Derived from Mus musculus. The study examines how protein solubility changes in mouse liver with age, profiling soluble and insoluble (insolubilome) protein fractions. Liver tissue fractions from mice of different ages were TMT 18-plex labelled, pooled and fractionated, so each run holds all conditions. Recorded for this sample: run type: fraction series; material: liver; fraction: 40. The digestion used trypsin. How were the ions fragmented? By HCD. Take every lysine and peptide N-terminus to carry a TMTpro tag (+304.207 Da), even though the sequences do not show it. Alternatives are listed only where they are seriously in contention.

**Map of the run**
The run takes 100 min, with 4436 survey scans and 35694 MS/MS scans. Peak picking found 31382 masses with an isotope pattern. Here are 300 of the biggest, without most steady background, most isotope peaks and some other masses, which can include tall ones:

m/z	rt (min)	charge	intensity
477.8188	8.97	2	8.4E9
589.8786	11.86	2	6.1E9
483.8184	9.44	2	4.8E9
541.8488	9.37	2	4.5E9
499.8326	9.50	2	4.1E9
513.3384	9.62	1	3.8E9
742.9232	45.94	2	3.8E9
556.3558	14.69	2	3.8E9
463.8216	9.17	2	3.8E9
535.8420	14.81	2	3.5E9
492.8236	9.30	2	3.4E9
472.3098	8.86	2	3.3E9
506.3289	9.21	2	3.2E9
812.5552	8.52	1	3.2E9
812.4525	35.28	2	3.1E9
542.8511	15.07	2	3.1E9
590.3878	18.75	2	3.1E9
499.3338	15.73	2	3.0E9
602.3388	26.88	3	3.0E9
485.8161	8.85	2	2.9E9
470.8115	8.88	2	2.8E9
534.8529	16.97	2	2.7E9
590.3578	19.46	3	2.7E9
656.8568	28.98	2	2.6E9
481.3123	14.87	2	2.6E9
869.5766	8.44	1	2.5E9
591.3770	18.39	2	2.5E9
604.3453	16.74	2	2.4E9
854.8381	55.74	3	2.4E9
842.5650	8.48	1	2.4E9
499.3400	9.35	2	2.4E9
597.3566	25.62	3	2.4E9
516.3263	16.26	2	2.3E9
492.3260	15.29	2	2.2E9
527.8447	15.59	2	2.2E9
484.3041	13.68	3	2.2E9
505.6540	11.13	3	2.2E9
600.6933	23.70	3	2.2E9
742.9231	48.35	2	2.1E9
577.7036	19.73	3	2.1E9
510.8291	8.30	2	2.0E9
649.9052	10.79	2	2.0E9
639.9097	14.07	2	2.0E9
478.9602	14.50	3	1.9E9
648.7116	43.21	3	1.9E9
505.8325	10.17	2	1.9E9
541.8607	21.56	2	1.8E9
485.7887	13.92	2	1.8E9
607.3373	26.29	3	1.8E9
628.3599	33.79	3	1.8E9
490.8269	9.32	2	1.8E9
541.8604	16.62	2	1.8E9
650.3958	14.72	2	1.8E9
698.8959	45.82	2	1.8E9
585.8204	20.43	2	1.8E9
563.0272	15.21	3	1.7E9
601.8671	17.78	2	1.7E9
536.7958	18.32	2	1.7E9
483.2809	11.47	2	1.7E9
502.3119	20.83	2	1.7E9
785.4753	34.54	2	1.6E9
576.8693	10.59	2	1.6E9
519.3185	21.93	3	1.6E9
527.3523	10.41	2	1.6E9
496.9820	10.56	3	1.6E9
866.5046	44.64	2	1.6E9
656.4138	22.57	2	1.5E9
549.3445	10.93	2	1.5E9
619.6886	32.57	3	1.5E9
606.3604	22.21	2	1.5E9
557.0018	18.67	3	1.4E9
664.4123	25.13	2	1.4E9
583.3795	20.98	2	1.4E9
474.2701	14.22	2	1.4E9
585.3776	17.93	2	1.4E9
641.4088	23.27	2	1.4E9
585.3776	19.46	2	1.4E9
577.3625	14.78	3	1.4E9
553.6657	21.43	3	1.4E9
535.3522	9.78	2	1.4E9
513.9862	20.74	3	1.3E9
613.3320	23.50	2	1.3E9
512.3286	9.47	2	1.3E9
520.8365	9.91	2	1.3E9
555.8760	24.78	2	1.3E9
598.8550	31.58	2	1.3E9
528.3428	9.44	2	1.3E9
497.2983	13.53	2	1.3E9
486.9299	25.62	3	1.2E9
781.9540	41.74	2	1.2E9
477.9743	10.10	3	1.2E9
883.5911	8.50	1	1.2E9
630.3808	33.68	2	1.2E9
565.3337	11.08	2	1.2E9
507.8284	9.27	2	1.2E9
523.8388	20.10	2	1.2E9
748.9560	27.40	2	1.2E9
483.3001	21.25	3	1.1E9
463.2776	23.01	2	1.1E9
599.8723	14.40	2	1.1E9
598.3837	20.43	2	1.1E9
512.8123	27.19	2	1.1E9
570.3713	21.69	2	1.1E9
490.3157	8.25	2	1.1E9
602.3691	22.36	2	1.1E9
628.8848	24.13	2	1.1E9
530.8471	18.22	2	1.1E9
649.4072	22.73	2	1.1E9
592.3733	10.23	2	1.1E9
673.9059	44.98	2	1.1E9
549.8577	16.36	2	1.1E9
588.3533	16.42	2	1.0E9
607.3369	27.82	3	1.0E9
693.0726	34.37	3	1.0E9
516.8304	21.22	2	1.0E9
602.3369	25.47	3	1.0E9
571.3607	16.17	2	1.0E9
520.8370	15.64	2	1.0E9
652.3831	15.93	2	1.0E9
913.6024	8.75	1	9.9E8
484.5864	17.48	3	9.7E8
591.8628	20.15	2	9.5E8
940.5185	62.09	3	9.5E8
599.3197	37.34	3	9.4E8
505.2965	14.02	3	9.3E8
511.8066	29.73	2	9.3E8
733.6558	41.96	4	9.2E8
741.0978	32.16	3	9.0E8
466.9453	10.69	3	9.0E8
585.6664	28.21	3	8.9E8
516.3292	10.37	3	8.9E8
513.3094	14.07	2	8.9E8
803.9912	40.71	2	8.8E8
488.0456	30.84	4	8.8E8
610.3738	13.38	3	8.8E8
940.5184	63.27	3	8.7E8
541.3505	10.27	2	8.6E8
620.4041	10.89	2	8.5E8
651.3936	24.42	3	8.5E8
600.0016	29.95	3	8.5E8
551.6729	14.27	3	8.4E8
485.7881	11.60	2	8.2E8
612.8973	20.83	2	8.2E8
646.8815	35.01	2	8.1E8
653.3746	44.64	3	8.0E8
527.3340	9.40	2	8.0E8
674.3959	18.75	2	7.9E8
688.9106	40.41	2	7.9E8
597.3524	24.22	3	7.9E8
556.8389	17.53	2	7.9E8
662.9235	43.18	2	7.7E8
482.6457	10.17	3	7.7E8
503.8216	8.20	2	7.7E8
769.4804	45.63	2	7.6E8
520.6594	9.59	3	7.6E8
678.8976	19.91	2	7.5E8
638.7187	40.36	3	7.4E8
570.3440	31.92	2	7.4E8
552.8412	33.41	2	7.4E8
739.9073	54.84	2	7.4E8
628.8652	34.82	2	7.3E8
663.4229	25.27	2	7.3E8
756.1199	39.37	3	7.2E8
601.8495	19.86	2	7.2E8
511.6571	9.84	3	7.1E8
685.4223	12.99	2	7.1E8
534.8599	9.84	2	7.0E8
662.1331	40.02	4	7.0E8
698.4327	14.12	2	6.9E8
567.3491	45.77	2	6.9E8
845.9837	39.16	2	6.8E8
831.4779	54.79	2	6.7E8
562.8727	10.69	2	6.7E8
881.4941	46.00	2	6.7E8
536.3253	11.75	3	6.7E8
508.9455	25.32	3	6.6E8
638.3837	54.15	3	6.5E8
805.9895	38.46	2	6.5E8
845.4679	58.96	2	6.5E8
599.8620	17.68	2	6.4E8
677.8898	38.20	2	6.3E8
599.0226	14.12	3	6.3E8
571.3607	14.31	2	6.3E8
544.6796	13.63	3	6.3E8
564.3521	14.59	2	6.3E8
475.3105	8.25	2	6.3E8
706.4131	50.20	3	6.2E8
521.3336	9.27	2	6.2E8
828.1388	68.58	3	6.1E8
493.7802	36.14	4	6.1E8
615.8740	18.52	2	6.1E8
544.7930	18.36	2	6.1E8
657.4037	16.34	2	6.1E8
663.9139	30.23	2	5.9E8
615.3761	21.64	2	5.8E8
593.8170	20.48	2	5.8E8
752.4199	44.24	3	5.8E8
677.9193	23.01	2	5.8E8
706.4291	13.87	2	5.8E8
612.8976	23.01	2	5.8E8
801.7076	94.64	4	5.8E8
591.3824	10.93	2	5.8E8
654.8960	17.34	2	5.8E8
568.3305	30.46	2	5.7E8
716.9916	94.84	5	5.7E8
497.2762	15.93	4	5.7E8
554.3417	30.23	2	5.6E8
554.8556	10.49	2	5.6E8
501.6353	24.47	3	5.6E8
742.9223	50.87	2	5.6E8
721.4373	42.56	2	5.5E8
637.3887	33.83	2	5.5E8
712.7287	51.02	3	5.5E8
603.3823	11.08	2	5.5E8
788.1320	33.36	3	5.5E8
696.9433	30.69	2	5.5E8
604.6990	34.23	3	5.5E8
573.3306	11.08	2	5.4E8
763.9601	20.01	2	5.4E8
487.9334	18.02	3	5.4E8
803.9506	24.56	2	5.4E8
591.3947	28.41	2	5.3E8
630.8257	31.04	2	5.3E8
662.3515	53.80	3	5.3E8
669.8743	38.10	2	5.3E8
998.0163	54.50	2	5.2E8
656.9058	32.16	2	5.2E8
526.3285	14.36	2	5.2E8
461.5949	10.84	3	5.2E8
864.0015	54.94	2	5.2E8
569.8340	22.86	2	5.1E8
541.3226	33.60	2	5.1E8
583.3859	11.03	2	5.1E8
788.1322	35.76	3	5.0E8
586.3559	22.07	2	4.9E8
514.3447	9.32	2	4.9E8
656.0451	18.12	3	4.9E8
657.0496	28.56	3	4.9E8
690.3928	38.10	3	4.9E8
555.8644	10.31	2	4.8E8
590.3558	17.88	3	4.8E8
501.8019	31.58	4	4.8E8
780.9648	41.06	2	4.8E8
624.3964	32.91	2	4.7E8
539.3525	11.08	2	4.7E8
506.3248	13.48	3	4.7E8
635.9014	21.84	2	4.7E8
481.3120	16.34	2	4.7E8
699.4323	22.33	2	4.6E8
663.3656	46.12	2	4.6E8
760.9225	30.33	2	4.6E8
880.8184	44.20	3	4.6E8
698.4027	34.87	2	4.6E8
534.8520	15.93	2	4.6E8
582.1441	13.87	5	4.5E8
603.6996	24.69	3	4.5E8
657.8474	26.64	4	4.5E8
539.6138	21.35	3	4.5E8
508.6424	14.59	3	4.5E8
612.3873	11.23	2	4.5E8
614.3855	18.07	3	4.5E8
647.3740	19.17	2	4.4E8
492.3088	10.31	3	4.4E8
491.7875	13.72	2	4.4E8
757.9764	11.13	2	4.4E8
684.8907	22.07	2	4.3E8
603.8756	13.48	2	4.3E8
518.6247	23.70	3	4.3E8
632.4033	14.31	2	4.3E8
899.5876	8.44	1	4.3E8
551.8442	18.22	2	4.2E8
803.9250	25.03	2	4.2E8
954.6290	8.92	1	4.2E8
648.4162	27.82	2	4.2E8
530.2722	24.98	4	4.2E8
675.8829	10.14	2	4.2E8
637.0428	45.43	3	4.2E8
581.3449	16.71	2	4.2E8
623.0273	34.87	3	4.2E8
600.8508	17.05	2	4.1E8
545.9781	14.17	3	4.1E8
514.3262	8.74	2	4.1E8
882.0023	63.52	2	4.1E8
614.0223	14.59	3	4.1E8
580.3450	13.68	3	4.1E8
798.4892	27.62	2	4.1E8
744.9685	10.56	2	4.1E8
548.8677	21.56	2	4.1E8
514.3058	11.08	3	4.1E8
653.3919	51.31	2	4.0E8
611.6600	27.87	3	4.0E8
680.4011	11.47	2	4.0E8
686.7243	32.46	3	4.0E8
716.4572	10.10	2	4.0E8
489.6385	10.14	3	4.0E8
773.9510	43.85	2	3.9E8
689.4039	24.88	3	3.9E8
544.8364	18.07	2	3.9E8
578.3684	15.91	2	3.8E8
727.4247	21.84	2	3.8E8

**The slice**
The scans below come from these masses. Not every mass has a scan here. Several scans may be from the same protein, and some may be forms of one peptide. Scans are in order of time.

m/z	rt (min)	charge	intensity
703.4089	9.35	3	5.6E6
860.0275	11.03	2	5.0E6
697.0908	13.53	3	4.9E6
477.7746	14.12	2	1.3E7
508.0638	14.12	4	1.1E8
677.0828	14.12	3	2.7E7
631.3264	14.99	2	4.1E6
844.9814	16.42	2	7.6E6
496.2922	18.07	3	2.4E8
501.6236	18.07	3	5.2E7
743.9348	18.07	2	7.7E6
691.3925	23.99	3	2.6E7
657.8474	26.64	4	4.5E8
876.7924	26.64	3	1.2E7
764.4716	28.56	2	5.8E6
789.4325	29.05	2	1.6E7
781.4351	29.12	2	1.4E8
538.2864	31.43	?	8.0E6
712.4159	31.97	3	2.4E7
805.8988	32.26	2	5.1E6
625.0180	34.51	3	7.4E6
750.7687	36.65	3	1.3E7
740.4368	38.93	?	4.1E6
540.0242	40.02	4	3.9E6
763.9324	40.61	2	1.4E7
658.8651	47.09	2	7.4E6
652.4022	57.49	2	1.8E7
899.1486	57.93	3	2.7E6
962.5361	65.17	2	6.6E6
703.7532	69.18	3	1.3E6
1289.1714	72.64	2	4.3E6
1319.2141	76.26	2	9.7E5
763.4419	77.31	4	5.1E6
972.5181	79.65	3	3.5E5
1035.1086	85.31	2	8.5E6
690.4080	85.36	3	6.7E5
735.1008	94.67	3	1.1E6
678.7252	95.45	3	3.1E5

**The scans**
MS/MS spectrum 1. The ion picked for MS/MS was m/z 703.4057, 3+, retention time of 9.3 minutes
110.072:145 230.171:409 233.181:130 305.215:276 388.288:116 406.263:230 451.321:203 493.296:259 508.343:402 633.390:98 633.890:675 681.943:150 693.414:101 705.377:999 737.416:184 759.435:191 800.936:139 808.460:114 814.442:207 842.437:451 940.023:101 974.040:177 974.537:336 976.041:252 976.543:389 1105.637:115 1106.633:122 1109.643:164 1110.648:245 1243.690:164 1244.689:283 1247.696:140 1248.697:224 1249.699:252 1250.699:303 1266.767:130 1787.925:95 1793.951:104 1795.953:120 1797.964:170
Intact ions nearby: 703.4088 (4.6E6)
What each peak is: 451.321: y1, 508.343: y2, 737.416: y4, 1266.767: y6, 633.890: y6²⁺, 808.460: y9²⁺, 406.263: b1, 493.296: b2, 705.377: b4, 842.437: b5, 800.936: b9²⁺, 693.414: y7-H2O²⁺, 814.442: a5, 759.435: int(PKND), 110.072: immonium H, 305.215: tag ion
Shortlist:
- TSPDHPKNDGK (99%)

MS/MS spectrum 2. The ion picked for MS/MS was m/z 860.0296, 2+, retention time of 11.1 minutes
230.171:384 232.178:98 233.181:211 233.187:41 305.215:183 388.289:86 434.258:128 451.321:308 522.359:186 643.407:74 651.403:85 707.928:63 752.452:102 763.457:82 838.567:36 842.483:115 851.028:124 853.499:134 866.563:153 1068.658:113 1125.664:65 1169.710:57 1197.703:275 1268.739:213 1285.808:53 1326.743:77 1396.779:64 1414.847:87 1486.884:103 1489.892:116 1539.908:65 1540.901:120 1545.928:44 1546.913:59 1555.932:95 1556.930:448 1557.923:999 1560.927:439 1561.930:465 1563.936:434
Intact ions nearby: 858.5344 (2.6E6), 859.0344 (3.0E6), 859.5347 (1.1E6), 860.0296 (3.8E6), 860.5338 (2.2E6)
What each peak is: 451.321: y1, 522.359: y2, 651.403: y3, 752.452: y4, 853.499: y5, 1285.808: y6, 643.407: y6²⁺, 434.258: b1, 866.563: b2, 1068.658: b4, 1197.703: b5, 1268.739: b6, 838.567: a2, 1169.710: a5, 851.028: p-H2O²⁺, 305.215: tag ion
Shortlist:
- EKTTEAK (99%)

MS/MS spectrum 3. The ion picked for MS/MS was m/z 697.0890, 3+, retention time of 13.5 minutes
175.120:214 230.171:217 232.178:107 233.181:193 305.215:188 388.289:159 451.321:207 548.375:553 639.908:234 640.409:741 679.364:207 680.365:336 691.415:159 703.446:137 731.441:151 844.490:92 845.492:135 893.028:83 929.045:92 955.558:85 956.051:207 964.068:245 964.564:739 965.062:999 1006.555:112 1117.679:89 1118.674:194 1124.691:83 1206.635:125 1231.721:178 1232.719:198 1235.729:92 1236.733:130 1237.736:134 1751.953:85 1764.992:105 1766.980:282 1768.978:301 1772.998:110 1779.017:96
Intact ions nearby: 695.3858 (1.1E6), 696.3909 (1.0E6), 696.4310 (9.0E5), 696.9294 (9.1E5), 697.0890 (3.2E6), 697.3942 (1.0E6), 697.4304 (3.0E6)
What each peak is: 451.321: y1, 703.446: b3, 1006.555: b6, 1206.635: b8, 691.415: p-NH3³⁺, 305.215: tag ion
Shortlist:
- RLESSEAEKK (90%)

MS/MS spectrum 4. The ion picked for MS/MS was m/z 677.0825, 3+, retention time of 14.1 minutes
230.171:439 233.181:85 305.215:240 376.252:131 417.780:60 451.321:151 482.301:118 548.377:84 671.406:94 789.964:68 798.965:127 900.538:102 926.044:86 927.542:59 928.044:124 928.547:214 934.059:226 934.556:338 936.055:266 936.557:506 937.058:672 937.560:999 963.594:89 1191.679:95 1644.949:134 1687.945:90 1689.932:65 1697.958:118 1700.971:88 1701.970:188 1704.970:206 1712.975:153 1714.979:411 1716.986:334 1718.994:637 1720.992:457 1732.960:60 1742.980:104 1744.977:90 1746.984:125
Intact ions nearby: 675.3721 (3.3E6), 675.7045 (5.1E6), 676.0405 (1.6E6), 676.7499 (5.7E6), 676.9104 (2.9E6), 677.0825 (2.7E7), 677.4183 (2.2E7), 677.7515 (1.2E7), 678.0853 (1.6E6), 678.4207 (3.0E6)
What each peak is: 451.321: y1, 417.780: y4²⁺, 963.594: y5, 482.301: y5²⁺, 376.252: b1, 789.964: b8²⁺, 671.406: p-NH3³⁺, 305.215: tag ion
Shortlist:
- AKEEERLNK (90%)

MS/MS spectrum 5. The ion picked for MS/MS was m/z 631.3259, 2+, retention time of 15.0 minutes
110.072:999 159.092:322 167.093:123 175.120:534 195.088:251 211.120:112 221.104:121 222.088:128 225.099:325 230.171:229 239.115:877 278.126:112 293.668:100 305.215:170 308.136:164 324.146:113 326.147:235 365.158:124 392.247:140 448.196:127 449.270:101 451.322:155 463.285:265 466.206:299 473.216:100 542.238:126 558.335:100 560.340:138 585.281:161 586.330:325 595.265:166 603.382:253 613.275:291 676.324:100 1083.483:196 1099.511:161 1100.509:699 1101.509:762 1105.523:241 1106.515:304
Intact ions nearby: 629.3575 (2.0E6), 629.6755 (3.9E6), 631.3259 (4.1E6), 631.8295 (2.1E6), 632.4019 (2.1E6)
What each peak is: 175.120: y1, 676.324: y4, 449.270: b2, 586.330: b3, 473.216: y3-NH3, 558.335: a3, 110.072: immonium H, 159.092: immonium W, 305.215: tag ion
Shortlist:
- GSHWWER (90%)

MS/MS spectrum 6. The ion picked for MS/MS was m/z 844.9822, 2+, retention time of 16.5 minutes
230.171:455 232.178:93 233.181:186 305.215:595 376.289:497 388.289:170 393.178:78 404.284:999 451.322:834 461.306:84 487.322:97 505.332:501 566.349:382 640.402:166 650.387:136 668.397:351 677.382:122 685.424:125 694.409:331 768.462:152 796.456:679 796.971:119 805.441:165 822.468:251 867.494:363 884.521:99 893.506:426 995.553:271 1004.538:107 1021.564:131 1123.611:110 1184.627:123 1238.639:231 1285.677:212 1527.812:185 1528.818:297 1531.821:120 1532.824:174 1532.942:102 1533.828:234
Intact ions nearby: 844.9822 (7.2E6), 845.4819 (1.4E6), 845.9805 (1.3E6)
What each peak is: 451.322: y1, 566.349: y2, 694.409: y3, 822.468: y4, 893.506: y5, 1021.564: y6, 1184.627: y7, 1285.677: y8, 404.284: b1, 505.332: b2, 668.397: b3, 796.456: b4, 867.494: b5, 995.553: b6, 1123.611: b7, 1238.639: b8, 677.382: y3-NH3, 805.441: y4-NH3, 1004.538: y6-NH3, 487.322: b2-H2O, 650.387: b3-H2O, 376.289: a1, 640.402: a3, 768.462: a4, 393.178: int(TYQ), 305.215: tag ion
Shortlist:
- VTYQAQQDK (99%)

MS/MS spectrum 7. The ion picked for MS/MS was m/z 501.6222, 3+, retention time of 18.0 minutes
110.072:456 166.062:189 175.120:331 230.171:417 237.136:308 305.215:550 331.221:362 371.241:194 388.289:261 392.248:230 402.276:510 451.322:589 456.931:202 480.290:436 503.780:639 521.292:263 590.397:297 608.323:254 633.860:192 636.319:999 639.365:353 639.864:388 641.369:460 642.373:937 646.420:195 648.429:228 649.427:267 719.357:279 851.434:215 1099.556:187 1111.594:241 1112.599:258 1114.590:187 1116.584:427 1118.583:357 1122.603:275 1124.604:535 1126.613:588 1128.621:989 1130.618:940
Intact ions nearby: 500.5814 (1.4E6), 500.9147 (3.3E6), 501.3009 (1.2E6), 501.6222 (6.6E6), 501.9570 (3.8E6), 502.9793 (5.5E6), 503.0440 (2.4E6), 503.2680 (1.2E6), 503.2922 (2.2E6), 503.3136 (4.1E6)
What each peak is: 451.322: y1, 392.248: b1, 521.292: b2, 636.319: b3, 590.397: y2-NH3, 719.357: b4-CH4SO, 608.323: a3, 480.290: p-CH4SO³⁺, 305.215: tag ion
Shortlist:
- SEDM(+15.99)LRK (95%)

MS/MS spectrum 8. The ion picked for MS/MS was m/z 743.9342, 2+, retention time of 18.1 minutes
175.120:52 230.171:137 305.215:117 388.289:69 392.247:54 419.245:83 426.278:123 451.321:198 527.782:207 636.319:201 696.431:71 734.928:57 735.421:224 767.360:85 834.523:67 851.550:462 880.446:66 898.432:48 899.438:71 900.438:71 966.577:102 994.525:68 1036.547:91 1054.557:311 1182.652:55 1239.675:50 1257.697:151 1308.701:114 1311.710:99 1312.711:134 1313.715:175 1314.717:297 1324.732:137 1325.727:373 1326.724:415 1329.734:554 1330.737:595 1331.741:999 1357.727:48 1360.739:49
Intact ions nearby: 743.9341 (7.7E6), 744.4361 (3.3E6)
Relative to scan 7, the neutral mass is about 15.99 Da lighter. The peaks in common include scan 7's b1, b3 and y1.
What each peak is: 451.321: y1, 851.550: y4, 426.278: y4²⁺, 966.577: y5, 392.247: b1, 636.319: b3, 767.360: b4, 880.446: b5, 1036.547: b6, 834.523: y4-NH3, 734.928: p-H2O²⁺, 735.421: p-NH3²⁺, 305.215: tag ion
Shortlist:
- SEDMLRK (99%)

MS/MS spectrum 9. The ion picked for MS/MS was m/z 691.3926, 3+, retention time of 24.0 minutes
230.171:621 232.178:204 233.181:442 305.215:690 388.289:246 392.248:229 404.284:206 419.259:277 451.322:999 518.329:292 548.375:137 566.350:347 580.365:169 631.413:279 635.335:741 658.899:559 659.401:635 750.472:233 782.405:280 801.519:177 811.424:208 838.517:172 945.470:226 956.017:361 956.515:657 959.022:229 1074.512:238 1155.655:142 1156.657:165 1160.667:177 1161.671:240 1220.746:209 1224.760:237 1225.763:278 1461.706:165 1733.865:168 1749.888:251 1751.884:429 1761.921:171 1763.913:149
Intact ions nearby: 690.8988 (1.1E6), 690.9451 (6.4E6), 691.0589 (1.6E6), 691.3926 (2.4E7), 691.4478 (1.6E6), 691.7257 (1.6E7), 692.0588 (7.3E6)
What each peak is: 451.322: y1, 566.350: y2, 392.248: b1, 635.335: b3, 782.405: b4, 945.470: b5, 1074.512: b6, 811.424: b8²⁺, 305.215: tag ion
Shortlist:
- SQDFYEKDK (99%)

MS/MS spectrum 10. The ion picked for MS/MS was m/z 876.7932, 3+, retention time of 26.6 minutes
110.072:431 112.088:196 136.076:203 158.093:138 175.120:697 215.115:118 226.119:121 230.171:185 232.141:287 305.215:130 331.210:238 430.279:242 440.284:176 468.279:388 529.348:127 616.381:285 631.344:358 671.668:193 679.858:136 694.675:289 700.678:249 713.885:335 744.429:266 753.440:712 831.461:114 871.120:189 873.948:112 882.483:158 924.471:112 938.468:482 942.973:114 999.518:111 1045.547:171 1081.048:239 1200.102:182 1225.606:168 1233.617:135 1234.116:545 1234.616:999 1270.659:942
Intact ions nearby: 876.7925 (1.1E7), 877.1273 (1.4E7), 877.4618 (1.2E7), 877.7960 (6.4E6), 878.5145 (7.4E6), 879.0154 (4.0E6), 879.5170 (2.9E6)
What each peak is: 175.120: y1, 232.141: y2, 331.210: y3, 430.279: y4, 529.348: y5, 616.381: y6, 753.440: y7, 882.483: y8, 1045.547: y9, 1270.659: y11, 713.885: y12²⁺, 942.973: y16²⁺, 999.518: y17²⁺, 1081.048: y18²⁺, 468.279: b1, 631.344: b2, 744.429: b3, 831.461: b4, 679.858: b8²⁺, 873.948: b11²⁺, 938.468: b12²⁺, 158.093: y1-NH3, 215.115: y2-NH3, 440.284: a1, 871.120: p-NH3³⁺, 226.119: int(PQ), 110.072: immonium H, 112.088: immonium R-NH3, 136.076: immonium Y, 305.215: tag ion
Shortlist:
- YYLSNQERPQYEHSVVVGR (99%)

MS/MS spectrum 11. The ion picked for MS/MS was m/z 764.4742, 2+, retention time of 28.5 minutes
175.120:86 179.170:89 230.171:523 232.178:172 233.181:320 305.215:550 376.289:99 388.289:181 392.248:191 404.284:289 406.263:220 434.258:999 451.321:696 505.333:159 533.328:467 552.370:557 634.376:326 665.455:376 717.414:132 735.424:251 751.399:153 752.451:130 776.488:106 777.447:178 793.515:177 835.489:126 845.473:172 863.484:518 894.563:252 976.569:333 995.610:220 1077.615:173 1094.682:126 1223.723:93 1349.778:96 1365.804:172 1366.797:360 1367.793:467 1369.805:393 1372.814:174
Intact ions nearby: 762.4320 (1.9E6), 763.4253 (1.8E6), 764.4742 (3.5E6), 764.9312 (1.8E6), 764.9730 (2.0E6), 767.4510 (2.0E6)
What each peak is: 451.321: y1, 552.370: y2, 665.455: y3, 793.515: y4, 894.563: y5, 995.610: y6, 1094.682: y7, 434.258: b1, 533.328: b2, 634.376: b3, 735.424: b4, 863.484: b5, 976.569: b6, 1077.615: b7, 776.488: y4-NH3, 717.414: b4-H2O, 845.473: b5-H2O, 406.263: a1, 505.333: a2, 835.489: a5, 305.215: tag ion
Shortlist:
- EVTTQLTK (90%)

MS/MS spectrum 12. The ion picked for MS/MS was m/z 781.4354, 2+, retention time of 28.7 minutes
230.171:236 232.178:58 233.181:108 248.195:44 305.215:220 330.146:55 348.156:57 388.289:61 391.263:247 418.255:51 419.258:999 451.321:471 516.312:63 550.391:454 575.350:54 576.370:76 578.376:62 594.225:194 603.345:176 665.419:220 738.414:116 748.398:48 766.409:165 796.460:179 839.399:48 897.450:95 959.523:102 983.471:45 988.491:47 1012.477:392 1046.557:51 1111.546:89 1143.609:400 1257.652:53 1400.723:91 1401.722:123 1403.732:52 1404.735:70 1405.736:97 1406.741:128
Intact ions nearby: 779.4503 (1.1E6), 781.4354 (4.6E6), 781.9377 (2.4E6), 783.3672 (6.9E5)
What each peak is: 451.321: y1, 550.391: y2, 665.419: y3, 796.460: y4, 959.523: y5, 1046.557: y6, 1143.609: y7, 419.258: b1, 516.312: b2, 603.345: b3, 766.409: b4, 897.450: b5, 1012.477: b6, 1111.546: b7, 748.398: b4-H2O, 391.263: a1, 575.350: a3, 738.414: a4, 330.146: int(PSY-H2O), 348.156: int(PSY), 594.225: int(PSYMD), 305.215: tag ion
Shortlist:
- NPSYMDVK (99%)

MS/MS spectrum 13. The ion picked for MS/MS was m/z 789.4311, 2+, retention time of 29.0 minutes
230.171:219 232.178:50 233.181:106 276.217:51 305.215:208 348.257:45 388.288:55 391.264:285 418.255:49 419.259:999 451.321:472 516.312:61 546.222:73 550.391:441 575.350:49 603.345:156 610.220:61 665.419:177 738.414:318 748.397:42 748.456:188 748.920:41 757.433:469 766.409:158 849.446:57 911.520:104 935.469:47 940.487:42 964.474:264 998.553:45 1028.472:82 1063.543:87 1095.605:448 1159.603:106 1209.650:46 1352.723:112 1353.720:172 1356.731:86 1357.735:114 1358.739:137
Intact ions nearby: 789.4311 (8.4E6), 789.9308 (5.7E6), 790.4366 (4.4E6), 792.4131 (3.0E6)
Compared with scan 12, this peptide measures about 15.99 Da heavier. Shared peaks include scan 12's b1, b2, b3, b4, y1, y2 and y3. Shifted by that mass: that scan's b6 to 1028.472, y7 to 1159.603.
What each peak is: 451.321: y1, 550.391: y2, 665.419: y3, 1159.603: y7, 419.259: b1, 516.312: b2, 603.345: b3, 766.409: b4, 1028.472: b6, 748.456: y4-CH4SO, 911.520: y5-CH4SO, 998.553: y6-CH4SO, 1095.605: y7-CH4SO, 748.397: b4-H2O, 849.446: b5-CH4SO, 964.474: b6-CH4SO, 1063.543: b7-CH4SO, 391.264: a1, 575.350: a3, 738.414: a4, 757.433: p-CH4SO²⁺, 610.220: int(PSYM(+15.99)D), 305.215: tag ion
Shortlist:
- NPSYM(+15.99)DVK (99%)

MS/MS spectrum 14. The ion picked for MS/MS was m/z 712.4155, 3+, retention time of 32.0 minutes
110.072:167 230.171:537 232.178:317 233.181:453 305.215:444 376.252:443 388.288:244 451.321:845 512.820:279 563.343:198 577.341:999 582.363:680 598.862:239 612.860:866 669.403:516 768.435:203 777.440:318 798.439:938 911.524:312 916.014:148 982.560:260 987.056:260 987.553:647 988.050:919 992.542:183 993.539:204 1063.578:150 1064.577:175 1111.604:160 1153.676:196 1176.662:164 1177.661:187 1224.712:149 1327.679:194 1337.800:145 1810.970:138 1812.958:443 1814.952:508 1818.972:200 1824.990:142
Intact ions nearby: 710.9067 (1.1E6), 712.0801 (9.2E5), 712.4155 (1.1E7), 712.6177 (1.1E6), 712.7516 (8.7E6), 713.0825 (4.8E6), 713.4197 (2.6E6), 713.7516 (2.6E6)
What each peak is: 451.321: y1, 582.363: y2, 798.439: y4, 911.524: y5, 982.560: y6, 1111.604: y7, 1327.679: y9, 376.252: b1, 512.820: b4²⁺, 1153.676: b5, 577.341: b5²⁺, 1224.712: b6, 612.860: b6²⁺, 1337.800: b7, 669.403: b7²⁺, 777.440: b9²⁺, 768.435: b9-H2O²⁺, 305.215: tag ion
Shortlist:
- AKSEEALSEMK (99%)

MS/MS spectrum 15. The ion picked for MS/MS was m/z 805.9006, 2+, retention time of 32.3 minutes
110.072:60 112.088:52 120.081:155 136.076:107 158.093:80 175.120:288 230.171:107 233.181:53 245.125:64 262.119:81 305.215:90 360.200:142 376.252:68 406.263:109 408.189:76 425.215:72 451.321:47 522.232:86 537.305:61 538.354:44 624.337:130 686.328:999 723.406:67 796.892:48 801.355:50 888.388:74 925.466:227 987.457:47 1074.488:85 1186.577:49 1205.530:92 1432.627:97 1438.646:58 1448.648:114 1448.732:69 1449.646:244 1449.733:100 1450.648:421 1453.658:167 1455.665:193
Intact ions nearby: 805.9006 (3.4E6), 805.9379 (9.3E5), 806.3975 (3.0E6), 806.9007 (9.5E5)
What each peak is: 175.120: y1, 425.215: y3, 686.328: y5, 801.355: y6, 888.388: y7, 987.457: y8, 1074.488: y9, 1205.530: y10, 406.263: b1, 537.305: b2, 624.337: b3, 723.406: b4, 925.466: b6, 1186.577: b8, 158.093: y1-NH3, 245.125: y2-NH3, 408.189: y3-NH3, 522.232: y4-NH3, 796.892: p-H2O²⁺, 262.119: int(FN), 112.088: immonium R-NH3, 120.081: immonium F, 136.076: immonium Y, 305.215: tag ion
Shortlist:
- TMSVSDFNYSR (99%)

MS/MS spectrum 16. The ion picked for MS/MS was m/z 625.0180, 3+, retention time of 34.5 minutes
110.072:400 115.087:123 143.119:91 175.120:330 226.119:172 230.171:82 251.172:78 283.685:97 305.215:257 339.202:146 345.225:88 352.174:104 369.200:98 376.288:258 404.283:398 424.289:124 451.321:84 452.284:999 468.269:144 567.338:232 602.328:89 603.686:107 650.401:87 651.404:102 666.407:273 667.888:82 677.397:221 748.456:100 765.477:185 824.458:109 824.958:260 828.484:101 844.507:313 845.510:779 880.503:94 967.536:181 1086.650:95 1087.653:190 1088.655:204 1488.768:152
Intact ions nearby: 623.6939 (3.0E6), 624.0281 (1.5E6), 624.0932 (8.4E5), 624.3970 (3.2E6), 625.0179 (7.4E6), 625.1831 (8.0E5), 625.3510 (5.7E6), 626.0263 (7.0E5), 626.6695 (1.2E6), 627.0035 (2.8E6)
What each peak is: 175.120: y1, 369.200: y3, 468.269: y4, 567.338: y5, 666.407: y6, 765.477: y7, 880.503: y8, 967.536: y9, 452.284: b1, 677.397: b3, 352.174: y3-NH3, 748.456: y7-NH3, 424.289: a1, 226.119: int(PQ), 110.072: immonium H, 305.215: tag ion
Shortlist:
- FPQASASDVVVVHGR (99%)

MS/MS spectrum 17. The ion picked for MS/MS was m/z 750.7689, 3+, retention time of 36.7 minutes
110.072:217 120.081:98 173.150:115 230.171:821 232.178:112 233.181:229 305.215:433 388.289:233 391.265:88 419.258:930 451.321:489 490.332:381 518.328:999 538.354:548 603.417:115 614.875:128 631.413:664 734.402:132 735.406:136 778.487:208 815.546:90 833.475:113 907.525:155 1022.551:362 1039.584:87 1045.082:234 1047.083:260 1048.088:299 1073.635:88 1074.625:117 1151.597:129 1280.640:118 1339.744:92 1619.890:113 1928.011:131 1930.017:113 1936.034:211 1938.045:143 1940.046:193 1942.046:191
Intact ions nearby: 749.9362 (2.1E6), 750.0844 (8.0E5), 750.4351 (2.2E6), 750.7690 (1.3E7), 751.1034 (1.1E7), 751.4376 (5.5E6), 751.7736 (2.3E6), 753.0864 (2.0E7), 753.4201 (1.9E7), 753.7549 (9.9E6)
What each peak is: 451.321: y1, 538.354: y2, 614.875: y5²⁺, 1619.890: y8, 419.258: b1, 518.328: b2, 631.413: b3, 778.487: b4, 907.525: b5, 1022.551: b6, 1151.597: b7, 1280.640: b8, 391.265: a1, 490.332: a2, 603.417: a3, 120.081: immonium F, 305.215: tag ion
Shortlist:
- NVIFEDEEKSK (99%)

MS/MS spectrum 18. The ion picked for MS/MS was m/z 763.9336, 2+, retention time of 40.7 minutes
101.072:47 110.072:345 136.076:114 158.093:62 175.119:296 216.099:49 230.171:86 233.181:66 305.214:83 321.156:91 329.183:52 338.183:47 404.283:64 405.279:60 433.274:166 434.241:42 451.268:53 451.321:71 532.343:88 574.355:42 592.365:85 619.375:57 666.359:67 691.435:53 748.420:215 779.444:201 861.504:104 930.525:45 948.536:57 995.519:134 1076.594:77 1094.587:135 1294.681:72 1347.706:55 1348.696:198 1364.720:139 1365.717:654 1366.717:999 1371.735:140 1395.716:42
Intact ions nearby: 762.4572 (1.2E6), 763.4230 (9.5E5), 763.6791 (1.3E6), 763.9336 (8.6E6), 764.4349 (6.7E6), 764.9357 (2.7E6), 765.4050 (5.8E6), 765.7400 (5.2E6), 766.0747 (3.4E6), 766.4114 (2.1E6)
What each peak is: 175.119: y1, 338.183: y2, 451.268: y3, 666.359: y5, 779.444: y6, 995.519: y8, 1094.587: y9, 433.274: b1, 532.343: b2, 619.375: b3, 748.420: b4, 861.504: b5, 948.536: b6, 1076.594: b7, 158.093: y1-NH3, 321.156: y2-NH3, 434.241: y3-NH3, 930.525: b6-H2O, 405.279: a1, 329.183: int(LSQ), 101.072: immonium Q, 136.076: immonium Y, 305.214: tag ion
Shortlist:
- QVSELSQLYR (99%)

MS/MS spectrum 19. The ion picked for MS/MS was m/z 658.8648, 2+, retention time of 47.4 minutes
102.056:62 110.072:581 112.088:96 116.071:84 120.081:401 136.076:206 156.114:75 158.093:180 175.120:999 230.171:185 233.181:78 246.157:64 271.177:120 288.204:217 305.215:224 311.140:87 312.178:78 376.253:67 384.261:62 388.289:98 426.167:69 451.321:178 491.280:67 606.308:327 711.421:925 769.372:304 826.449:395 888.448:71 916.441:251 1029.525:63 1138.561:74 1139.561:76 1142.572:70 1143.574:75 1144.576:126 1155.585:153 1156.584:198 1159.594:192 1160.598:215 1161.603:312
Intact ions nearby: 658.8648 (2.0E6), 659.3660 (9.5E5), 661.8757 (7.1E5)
What each peak is: 175.120: y1, 288.204: y2, 711.421: y5, 826.449: y6, 376.253: b1, 491.280: b2, 606.308: b3, 769.372: b4, 916.441: b5, 1029.525: b6, 158.093: y1-NH3, 271.177: y2-NH3, 384.261: y3-NH3, 888.448: a5, 311.140: int(YF), 426.167: int(DYF), 112.088: immonium R-NH3, 120.081: immonium F, 136.076: immonium Y, 305.215: tag ion
Shortlist:
- ADDYFLLR (99%)

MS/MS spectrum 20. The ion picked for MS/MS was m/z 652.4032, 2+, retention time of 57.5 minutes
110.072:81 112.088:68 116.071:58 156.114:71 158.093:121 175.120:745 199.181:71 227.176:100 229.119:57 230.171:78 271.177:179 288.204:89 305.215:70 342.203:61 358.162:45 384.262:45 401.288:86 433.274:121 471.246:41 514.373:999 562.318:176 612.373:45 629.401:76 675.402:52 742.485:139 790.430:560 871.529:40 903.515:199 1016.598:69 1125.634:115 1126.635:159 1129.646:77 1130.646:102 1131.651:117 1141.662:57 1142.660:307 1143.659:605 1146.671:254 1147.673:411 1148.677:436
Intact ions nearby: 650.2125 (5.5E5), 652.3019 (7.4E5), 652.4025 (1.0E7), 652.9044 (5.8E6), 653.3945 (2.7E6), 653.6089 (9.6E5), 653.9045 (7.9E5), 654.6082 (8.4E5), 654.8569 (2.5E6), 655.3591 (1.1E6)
What each peak is: 175.120: y1, 288.204: y2, 401.288: y3, 514.373: y4, 629.401: y5, 742.485: y6, 871.529: y7, 433.274: b1, 562.318: b2, 675.402: b3, 790.430: b4, 903.515: b5, 1016.598: b6, 158.093: y1-NH3, 271.177: y2-NH3, 384.262: y3-NH3, 612.373: y5-NH3, 199.181: int(LL-CO), 227.176: int(LL), 229.119: int(LD), 342.203: int(LDL), 358.162: int(ELD), 471.246: int(ELDL), 112.088: immonium R-NH3, 305.215: tag ion
Shortlist:
- QELDLLLR (90%)
- QELDLILR (5%)
The sequence fits with Ile and with Leu.

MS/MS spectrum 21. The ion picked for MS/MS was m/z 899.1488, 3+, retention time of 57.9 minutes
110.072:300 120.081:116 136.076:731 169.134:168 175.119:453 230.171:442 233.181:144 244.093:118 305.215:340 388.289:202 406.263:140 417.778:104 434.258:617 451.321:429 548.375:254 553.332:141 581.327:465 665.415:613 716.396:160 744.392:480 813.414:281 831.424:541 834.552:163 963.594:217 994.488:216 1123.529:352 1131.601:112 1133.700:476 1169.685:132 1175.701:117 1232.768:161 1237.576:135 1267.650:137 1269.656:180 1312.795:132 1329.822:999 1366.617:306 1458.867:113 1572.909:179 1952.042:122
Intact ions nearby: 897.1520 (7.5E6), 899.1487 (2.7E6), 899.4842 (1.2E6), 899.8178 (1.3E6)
What each peak is: 175.119: y1, 834.552: y4, 417.778: y4²⁺, 963.594: y5, 1133.700: y7, 1232.768: y8, 1329.822: y9, 665.415: y9²⁺, 1458.867: y10, 1572.909: y11, 1952.042: y14, 1131.601: y16²⁺, 434.258: b1, 581.327: b2, 744.392: b3, 831.424: b4, 994.488: b5, 1123.529: b6, 1237.576: b7, 1366.617: b8, 1312.795: y9-NH3, 813.414: b4-H2O, 406.263: a1, 553.332: a2, 716.396: a3, 244.093: int(EN), 120.081: immonium F, 136.076: immonium Y, 305.215: tag ion
Shortlist:
- EFYSYENEPVGIENLKR (99%)

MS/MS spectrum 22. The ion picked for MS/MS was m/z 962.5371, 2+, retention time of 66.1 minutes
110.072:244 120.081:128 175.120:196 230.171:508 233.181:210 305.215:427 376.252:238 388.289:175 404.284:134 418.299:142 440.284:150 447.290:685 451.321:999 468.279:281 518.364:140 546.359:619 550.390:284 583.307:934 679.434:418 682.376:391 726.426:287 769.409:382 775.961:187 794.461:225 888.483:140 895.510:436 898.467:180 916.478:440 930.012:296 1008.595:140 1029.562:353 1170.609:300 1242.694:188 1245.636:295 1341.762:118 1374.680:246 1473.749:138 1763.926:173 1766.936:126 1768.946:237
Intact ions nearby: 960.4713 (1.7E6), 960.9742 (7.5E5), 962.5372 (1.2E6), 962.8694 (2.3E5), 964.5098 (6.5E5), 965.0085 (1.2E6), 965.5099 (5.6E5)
What each peak is: 451.321: y1, 550.390: y2, 679.434: y3, 794.461: y4, 895.510: y5, 1008.595: y6, 1242.694: y8, 1341.762: y9, 468.279: b1, 583.307: b2, 682.376: b3, 769.409: b4, 916.478: b5, 1029.562: b6, 1245.636: b8, 1374.680: b9, 1473.749: b10, 898.467: b5-H2O, 440.284: a1, 888.483: a5, 120.081: immonium F, 305.215: tag ion
Shortlist:
- YDVSFITDEVK (99%)

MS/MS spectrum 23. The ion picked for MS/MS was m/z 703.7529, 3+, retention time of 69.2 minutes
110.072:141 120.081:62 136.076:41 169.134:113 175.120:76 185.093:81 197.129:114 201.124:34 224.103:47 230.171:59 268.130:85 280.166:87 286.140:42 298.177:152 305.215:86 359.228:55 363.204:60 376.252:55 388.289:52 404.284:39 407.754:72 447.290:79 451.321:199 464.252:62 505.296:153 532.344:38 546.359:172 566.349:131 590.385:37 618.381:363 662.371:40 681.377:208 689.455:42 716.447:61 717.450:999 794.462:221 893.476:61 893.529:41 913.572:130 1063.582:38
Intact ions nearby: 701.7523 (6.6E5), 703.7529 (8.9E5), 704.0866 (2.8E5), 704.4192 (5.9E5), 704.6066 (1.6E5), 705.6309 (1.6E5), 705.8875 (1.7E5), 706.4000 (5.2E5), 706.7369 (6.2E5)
What each peak is: 451.321: y1, 566.349: y2, 681.377: y3, 794.462: y4, 893.529: y5, 376.252: b1, 505.296: b2, 618.381: b3, 717.450: b4, 913.572: b6, 590.385: a3, 689.455: a4, 169.134: int(VP-CO), 197.129: int(VP), 201.124: int(VT), 280.166: int(PVT-H2O), 298.177: int(PVT), 305.215: tag ion
Shortlist:
- AEIVPVTTTVLDDK (99%)

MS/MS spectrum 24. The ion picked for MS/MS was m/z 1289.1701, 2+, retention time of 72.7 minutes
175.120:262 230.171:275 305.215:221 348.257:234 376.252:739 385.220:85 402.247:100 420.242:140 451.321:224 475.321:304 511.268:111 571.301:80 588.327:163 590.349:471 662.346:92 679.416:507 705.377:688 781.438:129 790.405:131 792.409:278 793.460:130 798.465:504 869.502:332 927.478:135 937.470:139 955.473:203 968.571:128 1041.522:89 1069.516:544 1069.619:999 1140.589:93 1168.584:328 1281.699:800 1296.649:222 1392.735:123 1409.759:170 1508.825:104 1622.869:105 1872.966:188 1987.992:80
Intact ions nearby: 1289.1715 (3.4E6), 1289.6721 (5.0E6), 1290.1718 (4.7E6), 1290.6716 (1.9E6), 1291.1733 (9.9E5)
What each peak is: 175.120: y1, 402.247: y3, 588.327: y4, 798.465: y6, 869.502: y7, 968.571: y8, 1069.619: y9, 1281.699: y11, 1409.759: y12, 1508.825: y13, 1622.869: y14, 1872.966: y16, 1987.992: y17, 376.252: b1, 475.321: b2, 590.349: b3, 705.377: b4, 792.409: b5, 955.473: b6, 1069.516: b7, 1168.584: b8, 1296.649: b9, 385.220: y3-NH3, 571.301: y4-NH3, 781.438: y6-NH3, 1392.735: y12-NH3, 937.470: b6-H2O, 348.257: a1, 927.478: a6, 1041.522: a7, 1140.589: a8, 511.268: int(PIWN), 305.215: tag ion
Shortlist:
- AVDDSYNVQPDTVAPIWNLR (99%)
Likely also present: DGGQQFTEEFQTLNPMK, charge 2, m/z 1289.67; its peaks: 451.321: y1, 662.346: b4, 679.416: y3, 790.405: b5, 793.460: y4

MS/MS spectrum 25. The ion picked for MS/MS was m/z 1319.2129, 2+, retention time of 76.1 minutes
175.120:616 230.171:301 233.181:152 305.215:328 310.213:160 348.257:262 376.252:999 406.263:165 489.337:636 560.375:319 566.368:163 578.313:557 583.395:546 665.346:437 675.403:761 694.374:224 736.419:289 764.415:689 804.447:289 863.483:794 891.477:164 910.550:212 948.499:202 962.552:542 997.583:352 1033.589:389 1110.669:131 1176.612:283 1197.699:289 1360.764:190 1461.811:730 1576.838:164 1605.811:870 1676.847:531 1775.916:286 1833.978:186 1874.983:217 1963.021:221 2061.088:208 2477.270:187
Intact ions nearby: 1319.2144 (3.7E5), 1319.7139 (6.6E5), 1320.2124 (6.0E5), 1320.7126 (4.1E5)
What each peak is: 175.120: y1, 583.395: y5, 910.550: y10, 997.583: y11, 1110.669: y12, 1197.699: y13, 1360.764: y14, 1461.811: y15, 1576.838: y16, 1833.978: y19, 1963.021: y20, 376.252: b1, 489.337: b2, 560.375: b3, 675.403: b4, 804.447: b5, 891.477: b6, 948.499: b7, 1176.612: b9, 566.368: y5-NH3, 348.257: a1, 863.483: a6, 310.213: int(PVL), 305.215: tag ion
Shortlist:
- ALADESGLDTYSLSGGGGVPVLVR (99%)

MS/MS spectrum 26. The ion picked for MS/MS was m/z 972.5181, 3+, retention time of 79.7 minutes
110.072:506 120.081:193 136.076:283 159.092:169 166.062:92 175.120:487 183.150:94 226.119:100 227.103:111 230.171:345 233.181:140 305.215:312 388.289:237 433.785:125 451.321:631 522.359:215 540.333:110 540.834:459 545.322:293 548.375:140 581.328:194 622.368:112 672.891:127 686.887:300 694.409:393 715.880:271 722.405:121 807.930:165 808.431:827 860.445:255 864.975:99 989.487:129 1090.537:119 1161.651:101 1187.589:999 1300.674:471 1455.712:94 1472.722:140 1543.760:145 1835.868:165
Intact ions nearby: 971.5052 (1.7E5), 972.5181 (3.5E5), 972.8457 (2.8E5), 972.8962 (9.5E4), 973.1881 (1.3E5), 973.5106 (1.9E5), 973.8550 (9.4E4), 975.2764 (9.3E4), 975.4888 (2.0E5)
What each peak is: 175.120: y1, 545.322: y4, 860.445: y6, 989.487: y7, 1090.537: y8, 1187.589: y9, 1300.674: y10, 1472.722: y12, 1543.760: y13, 1835.868: y15, 433.785: b2²⁺, 540.834: b4²⁺, 622.368: b5²⁺, 686.887: b6²⁺, 722.405: b7²⁺, 808.431: b9²⁺, 864.975: b10²⁺, 136.076: immonium Y, 159.092: immonium W, 305.215: tag ion
Shortlist:
- KEVDYEAGDIPTEWEAWIR (90%)

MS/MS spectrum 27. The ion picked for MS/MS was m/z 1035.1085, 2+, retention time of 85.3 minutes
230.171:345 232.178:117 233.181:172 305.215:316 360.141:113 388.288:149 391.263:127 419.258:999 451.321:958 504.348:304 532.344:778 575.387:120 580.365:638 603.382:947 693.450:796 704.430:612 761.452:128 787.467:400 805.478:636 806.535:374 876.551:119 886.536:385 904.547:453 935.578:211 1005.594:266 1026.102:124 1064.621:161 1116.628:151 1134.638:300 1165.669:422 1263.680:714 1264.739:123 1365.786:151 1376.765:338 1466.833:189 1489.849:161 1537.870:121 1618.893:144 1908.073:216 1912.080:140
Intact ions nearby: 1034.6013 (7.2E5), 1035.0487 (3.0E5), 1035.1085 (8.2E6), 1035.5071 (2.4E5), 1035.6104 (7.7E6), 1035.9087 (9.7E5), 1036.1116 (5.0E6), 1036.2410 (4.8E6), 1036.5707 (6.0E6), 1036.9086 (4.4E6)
What each peak is: 451.321: y1, 580.365: y2, 693.450: y3, 806.535: y4, 935.578: y5, 1064.621: y6, 1165.669: y7, 1264.739: y8, 1365.786: y9, 1466.833: y10, 1537.870: y11, 419.258: b1, 532.344: b2, 603.382: b3, 704.430: b4, 805.478: b5, 904.547: b6, 1005.594: b7, 1134.638: b8, 1263.680: b9, 1376.765: b10, 1489.849: b11, 1618.893: b12, 787.467: b5-H2O, 886.536: b6-H2O, 1116.628: b8-H2O, 391.263: a1, 504.348: a2, 575.387: a3, 876.551: a6, 1026.102: p-H2O²⁺, 360.141: int(TEE), 305.215: tag ion
Shortlist:
- NLATTVTEEILEK (99%)

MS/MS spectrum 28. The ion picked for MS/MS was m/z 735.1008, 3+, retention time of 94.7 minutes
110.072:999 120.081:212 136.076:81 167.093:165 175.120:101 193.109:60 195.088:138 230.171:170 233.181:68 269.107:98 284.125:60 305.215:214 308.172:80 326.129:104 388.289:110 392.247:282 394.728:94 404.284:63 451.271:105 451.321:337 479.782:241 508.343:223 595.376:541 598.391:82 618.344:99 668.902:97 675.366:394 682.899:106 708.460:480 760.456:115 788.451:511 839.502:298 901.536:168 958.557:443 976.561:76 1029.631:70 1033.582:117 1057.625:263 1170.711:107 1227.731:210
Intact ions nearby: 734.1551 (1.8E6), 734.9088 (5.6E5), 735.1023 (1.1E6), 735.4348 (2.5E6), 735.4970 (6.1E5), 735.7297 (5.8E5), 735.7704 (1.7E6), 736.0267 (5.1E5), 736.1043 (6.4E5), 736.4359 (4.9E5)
What each peak is: 451.321: y1, 508.343: y2, 595.376: y3, 708.460: y4, 839.502: y5, 976.561: y6, 1033.582: y7, 392.247: b1, 618.344: b3, 675.366: b4, 788.451: b5, 901.536: b6, 958.557: b7, 1057.625: b8, 1170.711: b9, 1227.731: b10, 682.899: b11²⁺, 479.782: y6-H2O²⁺, 760.456: a5, 1029.631: a8, 167.093: int(GH-CO), 195.088: int(GH), 269.107: int(HM), 284.125: int(PEG), 308.172: int(LGH), 326.129: int(GHM), 110.072: immonium H, 305.215: tag ion
Shortlist:
- SPEGLLGVLGHMLSGK (99%)

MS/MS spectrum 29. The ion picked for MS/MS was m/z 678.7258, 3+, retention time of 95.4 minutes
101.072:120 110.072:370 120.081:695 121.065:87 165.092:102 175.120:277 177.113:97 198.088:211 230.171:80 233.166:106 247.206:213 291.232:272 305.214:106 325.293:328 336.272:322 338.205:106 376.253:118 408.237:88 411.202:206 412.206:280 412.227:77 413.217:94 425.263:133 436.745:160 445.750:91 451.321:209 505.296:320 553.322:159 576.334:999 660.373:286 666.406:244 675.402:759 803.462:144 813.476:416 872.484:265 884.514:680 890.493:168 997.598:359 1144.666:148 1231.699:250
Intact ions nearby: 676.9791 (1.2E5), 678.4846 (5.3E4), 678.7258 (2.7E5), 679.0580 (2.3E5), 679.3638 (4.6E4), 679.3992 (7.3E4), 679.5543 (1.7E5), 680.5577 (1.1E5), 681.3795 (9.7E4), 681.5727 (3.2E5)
What each peak is: 175.120: y1, 425.263: y3, 553.322: y4, 666.406: y5, 813.476: y6, 884.514: y7, 997.598: y8, 1144.666: y9, 1231.699: y10, 376.253: b1, 505.296: b2, 576.334: b3, 675.402: b4, 803.462: b5, 890.493: b6, 408.237: y3-NH3, 872.484: b6-H2O, 101.072: immonium Q, 110.072: immonium H, 120.081: immonium F, 305.214: tag ion
Shortlist:
- AEAVQSFLAFIQHLR (99%)

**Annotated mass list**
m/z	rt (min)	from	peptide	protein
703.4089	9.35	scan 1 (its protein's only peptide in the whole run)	TSPDHPKNDGK	Fhip2a (rests on one peptide)
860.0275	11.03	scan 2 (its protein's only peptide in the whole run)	EKTTEAK	Zranb2 (rests on one peptide)
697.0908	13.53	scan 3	RLESSEAEKK	Rai14
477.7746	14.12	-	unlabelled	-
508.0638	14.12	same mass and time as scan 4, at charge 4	AKEEERLNK	Hacd3
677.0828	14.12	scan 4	AKEEERLNK	Hacd3
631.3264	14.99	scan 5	GSHWWER	Hacd3
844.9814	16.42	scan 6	VTYQAQQDK	Mttp
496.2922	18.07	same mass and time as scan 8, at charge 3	SEDMLRK	Sec14l4
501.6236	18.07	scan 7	SEDM(+15.99)LRK	Sec14l4
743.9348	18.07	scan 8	SEDMLRK	Sec14l4
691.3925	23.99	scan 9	SQDFYEKDK	Ndufaf2
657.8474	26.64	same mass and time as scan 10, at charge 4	YYLSNQERPQYEHSVVVGR	Sec14l4
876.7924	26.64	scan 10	YYLSNQERPQYEHSVVVGR	Sec14l4
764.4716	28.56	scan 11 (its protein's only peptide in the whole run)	EVTTQLTK	Ttyh2 (rests on one peptide)
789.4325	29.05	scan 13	NPSYM(+15.99)DVK	Mttp
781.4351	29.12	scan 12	NPSYMDVK	Mttp
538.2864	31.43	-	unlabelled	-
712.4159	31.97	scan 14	AKSEEALSEMK	Rai14
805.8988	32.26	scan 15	TMSVSDFNYSR	Erbin
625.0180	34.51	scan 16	FPQASASDVVVVHGR	Acaa1a
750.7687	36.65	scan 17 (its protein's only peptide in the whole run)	NVIFEDEEKSK	Gga1 (rests on one peptide)
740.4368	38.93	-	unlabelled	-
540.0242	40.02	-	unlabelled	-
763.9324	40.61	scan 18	QVSELSQLYR	Rai14
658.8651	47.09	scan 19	ADDYFLLR	Sec14l4
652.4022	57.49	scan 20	QELDLLLR	Naglu
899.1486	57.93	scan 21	EFYSYENEPVGIENLKR	Mttp
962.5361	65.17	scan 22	YDVSFITDEVK	Mttp
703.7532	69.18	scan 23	AEIVPVTTTVLDDK	Acaa1a
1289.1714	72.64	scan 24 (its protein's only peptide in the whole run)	AVDDSYNVQPDTVAPIWNLR	Suox (rests on one peptide)
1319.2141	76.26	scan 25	ALADESGLDTYSLSGGGGVPVLVR	Naglu
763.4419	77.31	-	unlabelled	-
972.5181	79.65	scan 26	KEVDYEAGDIPTEWEAWIR	Ndufaf2
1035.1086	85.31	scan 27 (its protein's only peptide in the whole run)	NLATTVTEEILEK	Hnrnpr (rests on one peptide)
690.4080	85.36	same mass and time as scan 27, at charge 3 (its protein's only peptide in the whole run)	NLATTVTEEILEK	Hnrnpr (rests on one peptide)
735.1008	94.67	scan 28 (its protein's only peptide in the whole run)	SPEGLLGVLGHMLSGK	Med24 (rests on one peptide)
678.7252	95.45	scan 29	AEAVQSFLAFIQHLR	Mttp

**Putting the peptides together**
- Scans 3, 14 and 18: 3 peptides of Ankycorbin (Rai14, Q9EP71). These scans cover residues 445-454, 644-653 and 692-702 of its 979 residues.
- Scans 4 and 5: 2 peptides of Very-long-chain (3R)-3-hydroxyacyl-CoA dehydratase 3 (Hacd3, Q8K2C9). These scans cover residues 86-92 and 122-130 of its 362 residues.
- Scans 6, 12, 13, 21, 22 and 29: 5 peptides of Microsomal triglyceride transfer protein large subunit (Mttp, O08601). These scans cover residues 134-150, 176-184, 323-337, 511-521 and 550-557 of its 894 residues.
- Scans 7, 8, 10 and 19: 3 peptides of SEC14-like protein 4 (Sec14l4, Q8R0F9). These scans cover residues 33-40, 52-58 and 268-286 of its 403 residues.
- Scans 9 and 26: 2 peptides of NADH dehydrogenase [ubiquinone] 1 alpha subcomplex assembly factor 2 (Ndufaf2, Q59J78). These scans cover residues 58-76 and 102-110 of its 168 residues.
- Scans 16 and 23: 2 peptides of 3-ketoacyl-CoA thiolase A, peroxisomal (Acaa1a, Q921H8). These scans cover residues 30-44 and 221-234 of its 424 residues.
- Scans 20 and 25: 2 peptides of Alpha-N-acetylglucosaminidase (Naglu, O88325). These scans cover residues 53-76 and 584-591 of its 739 residues.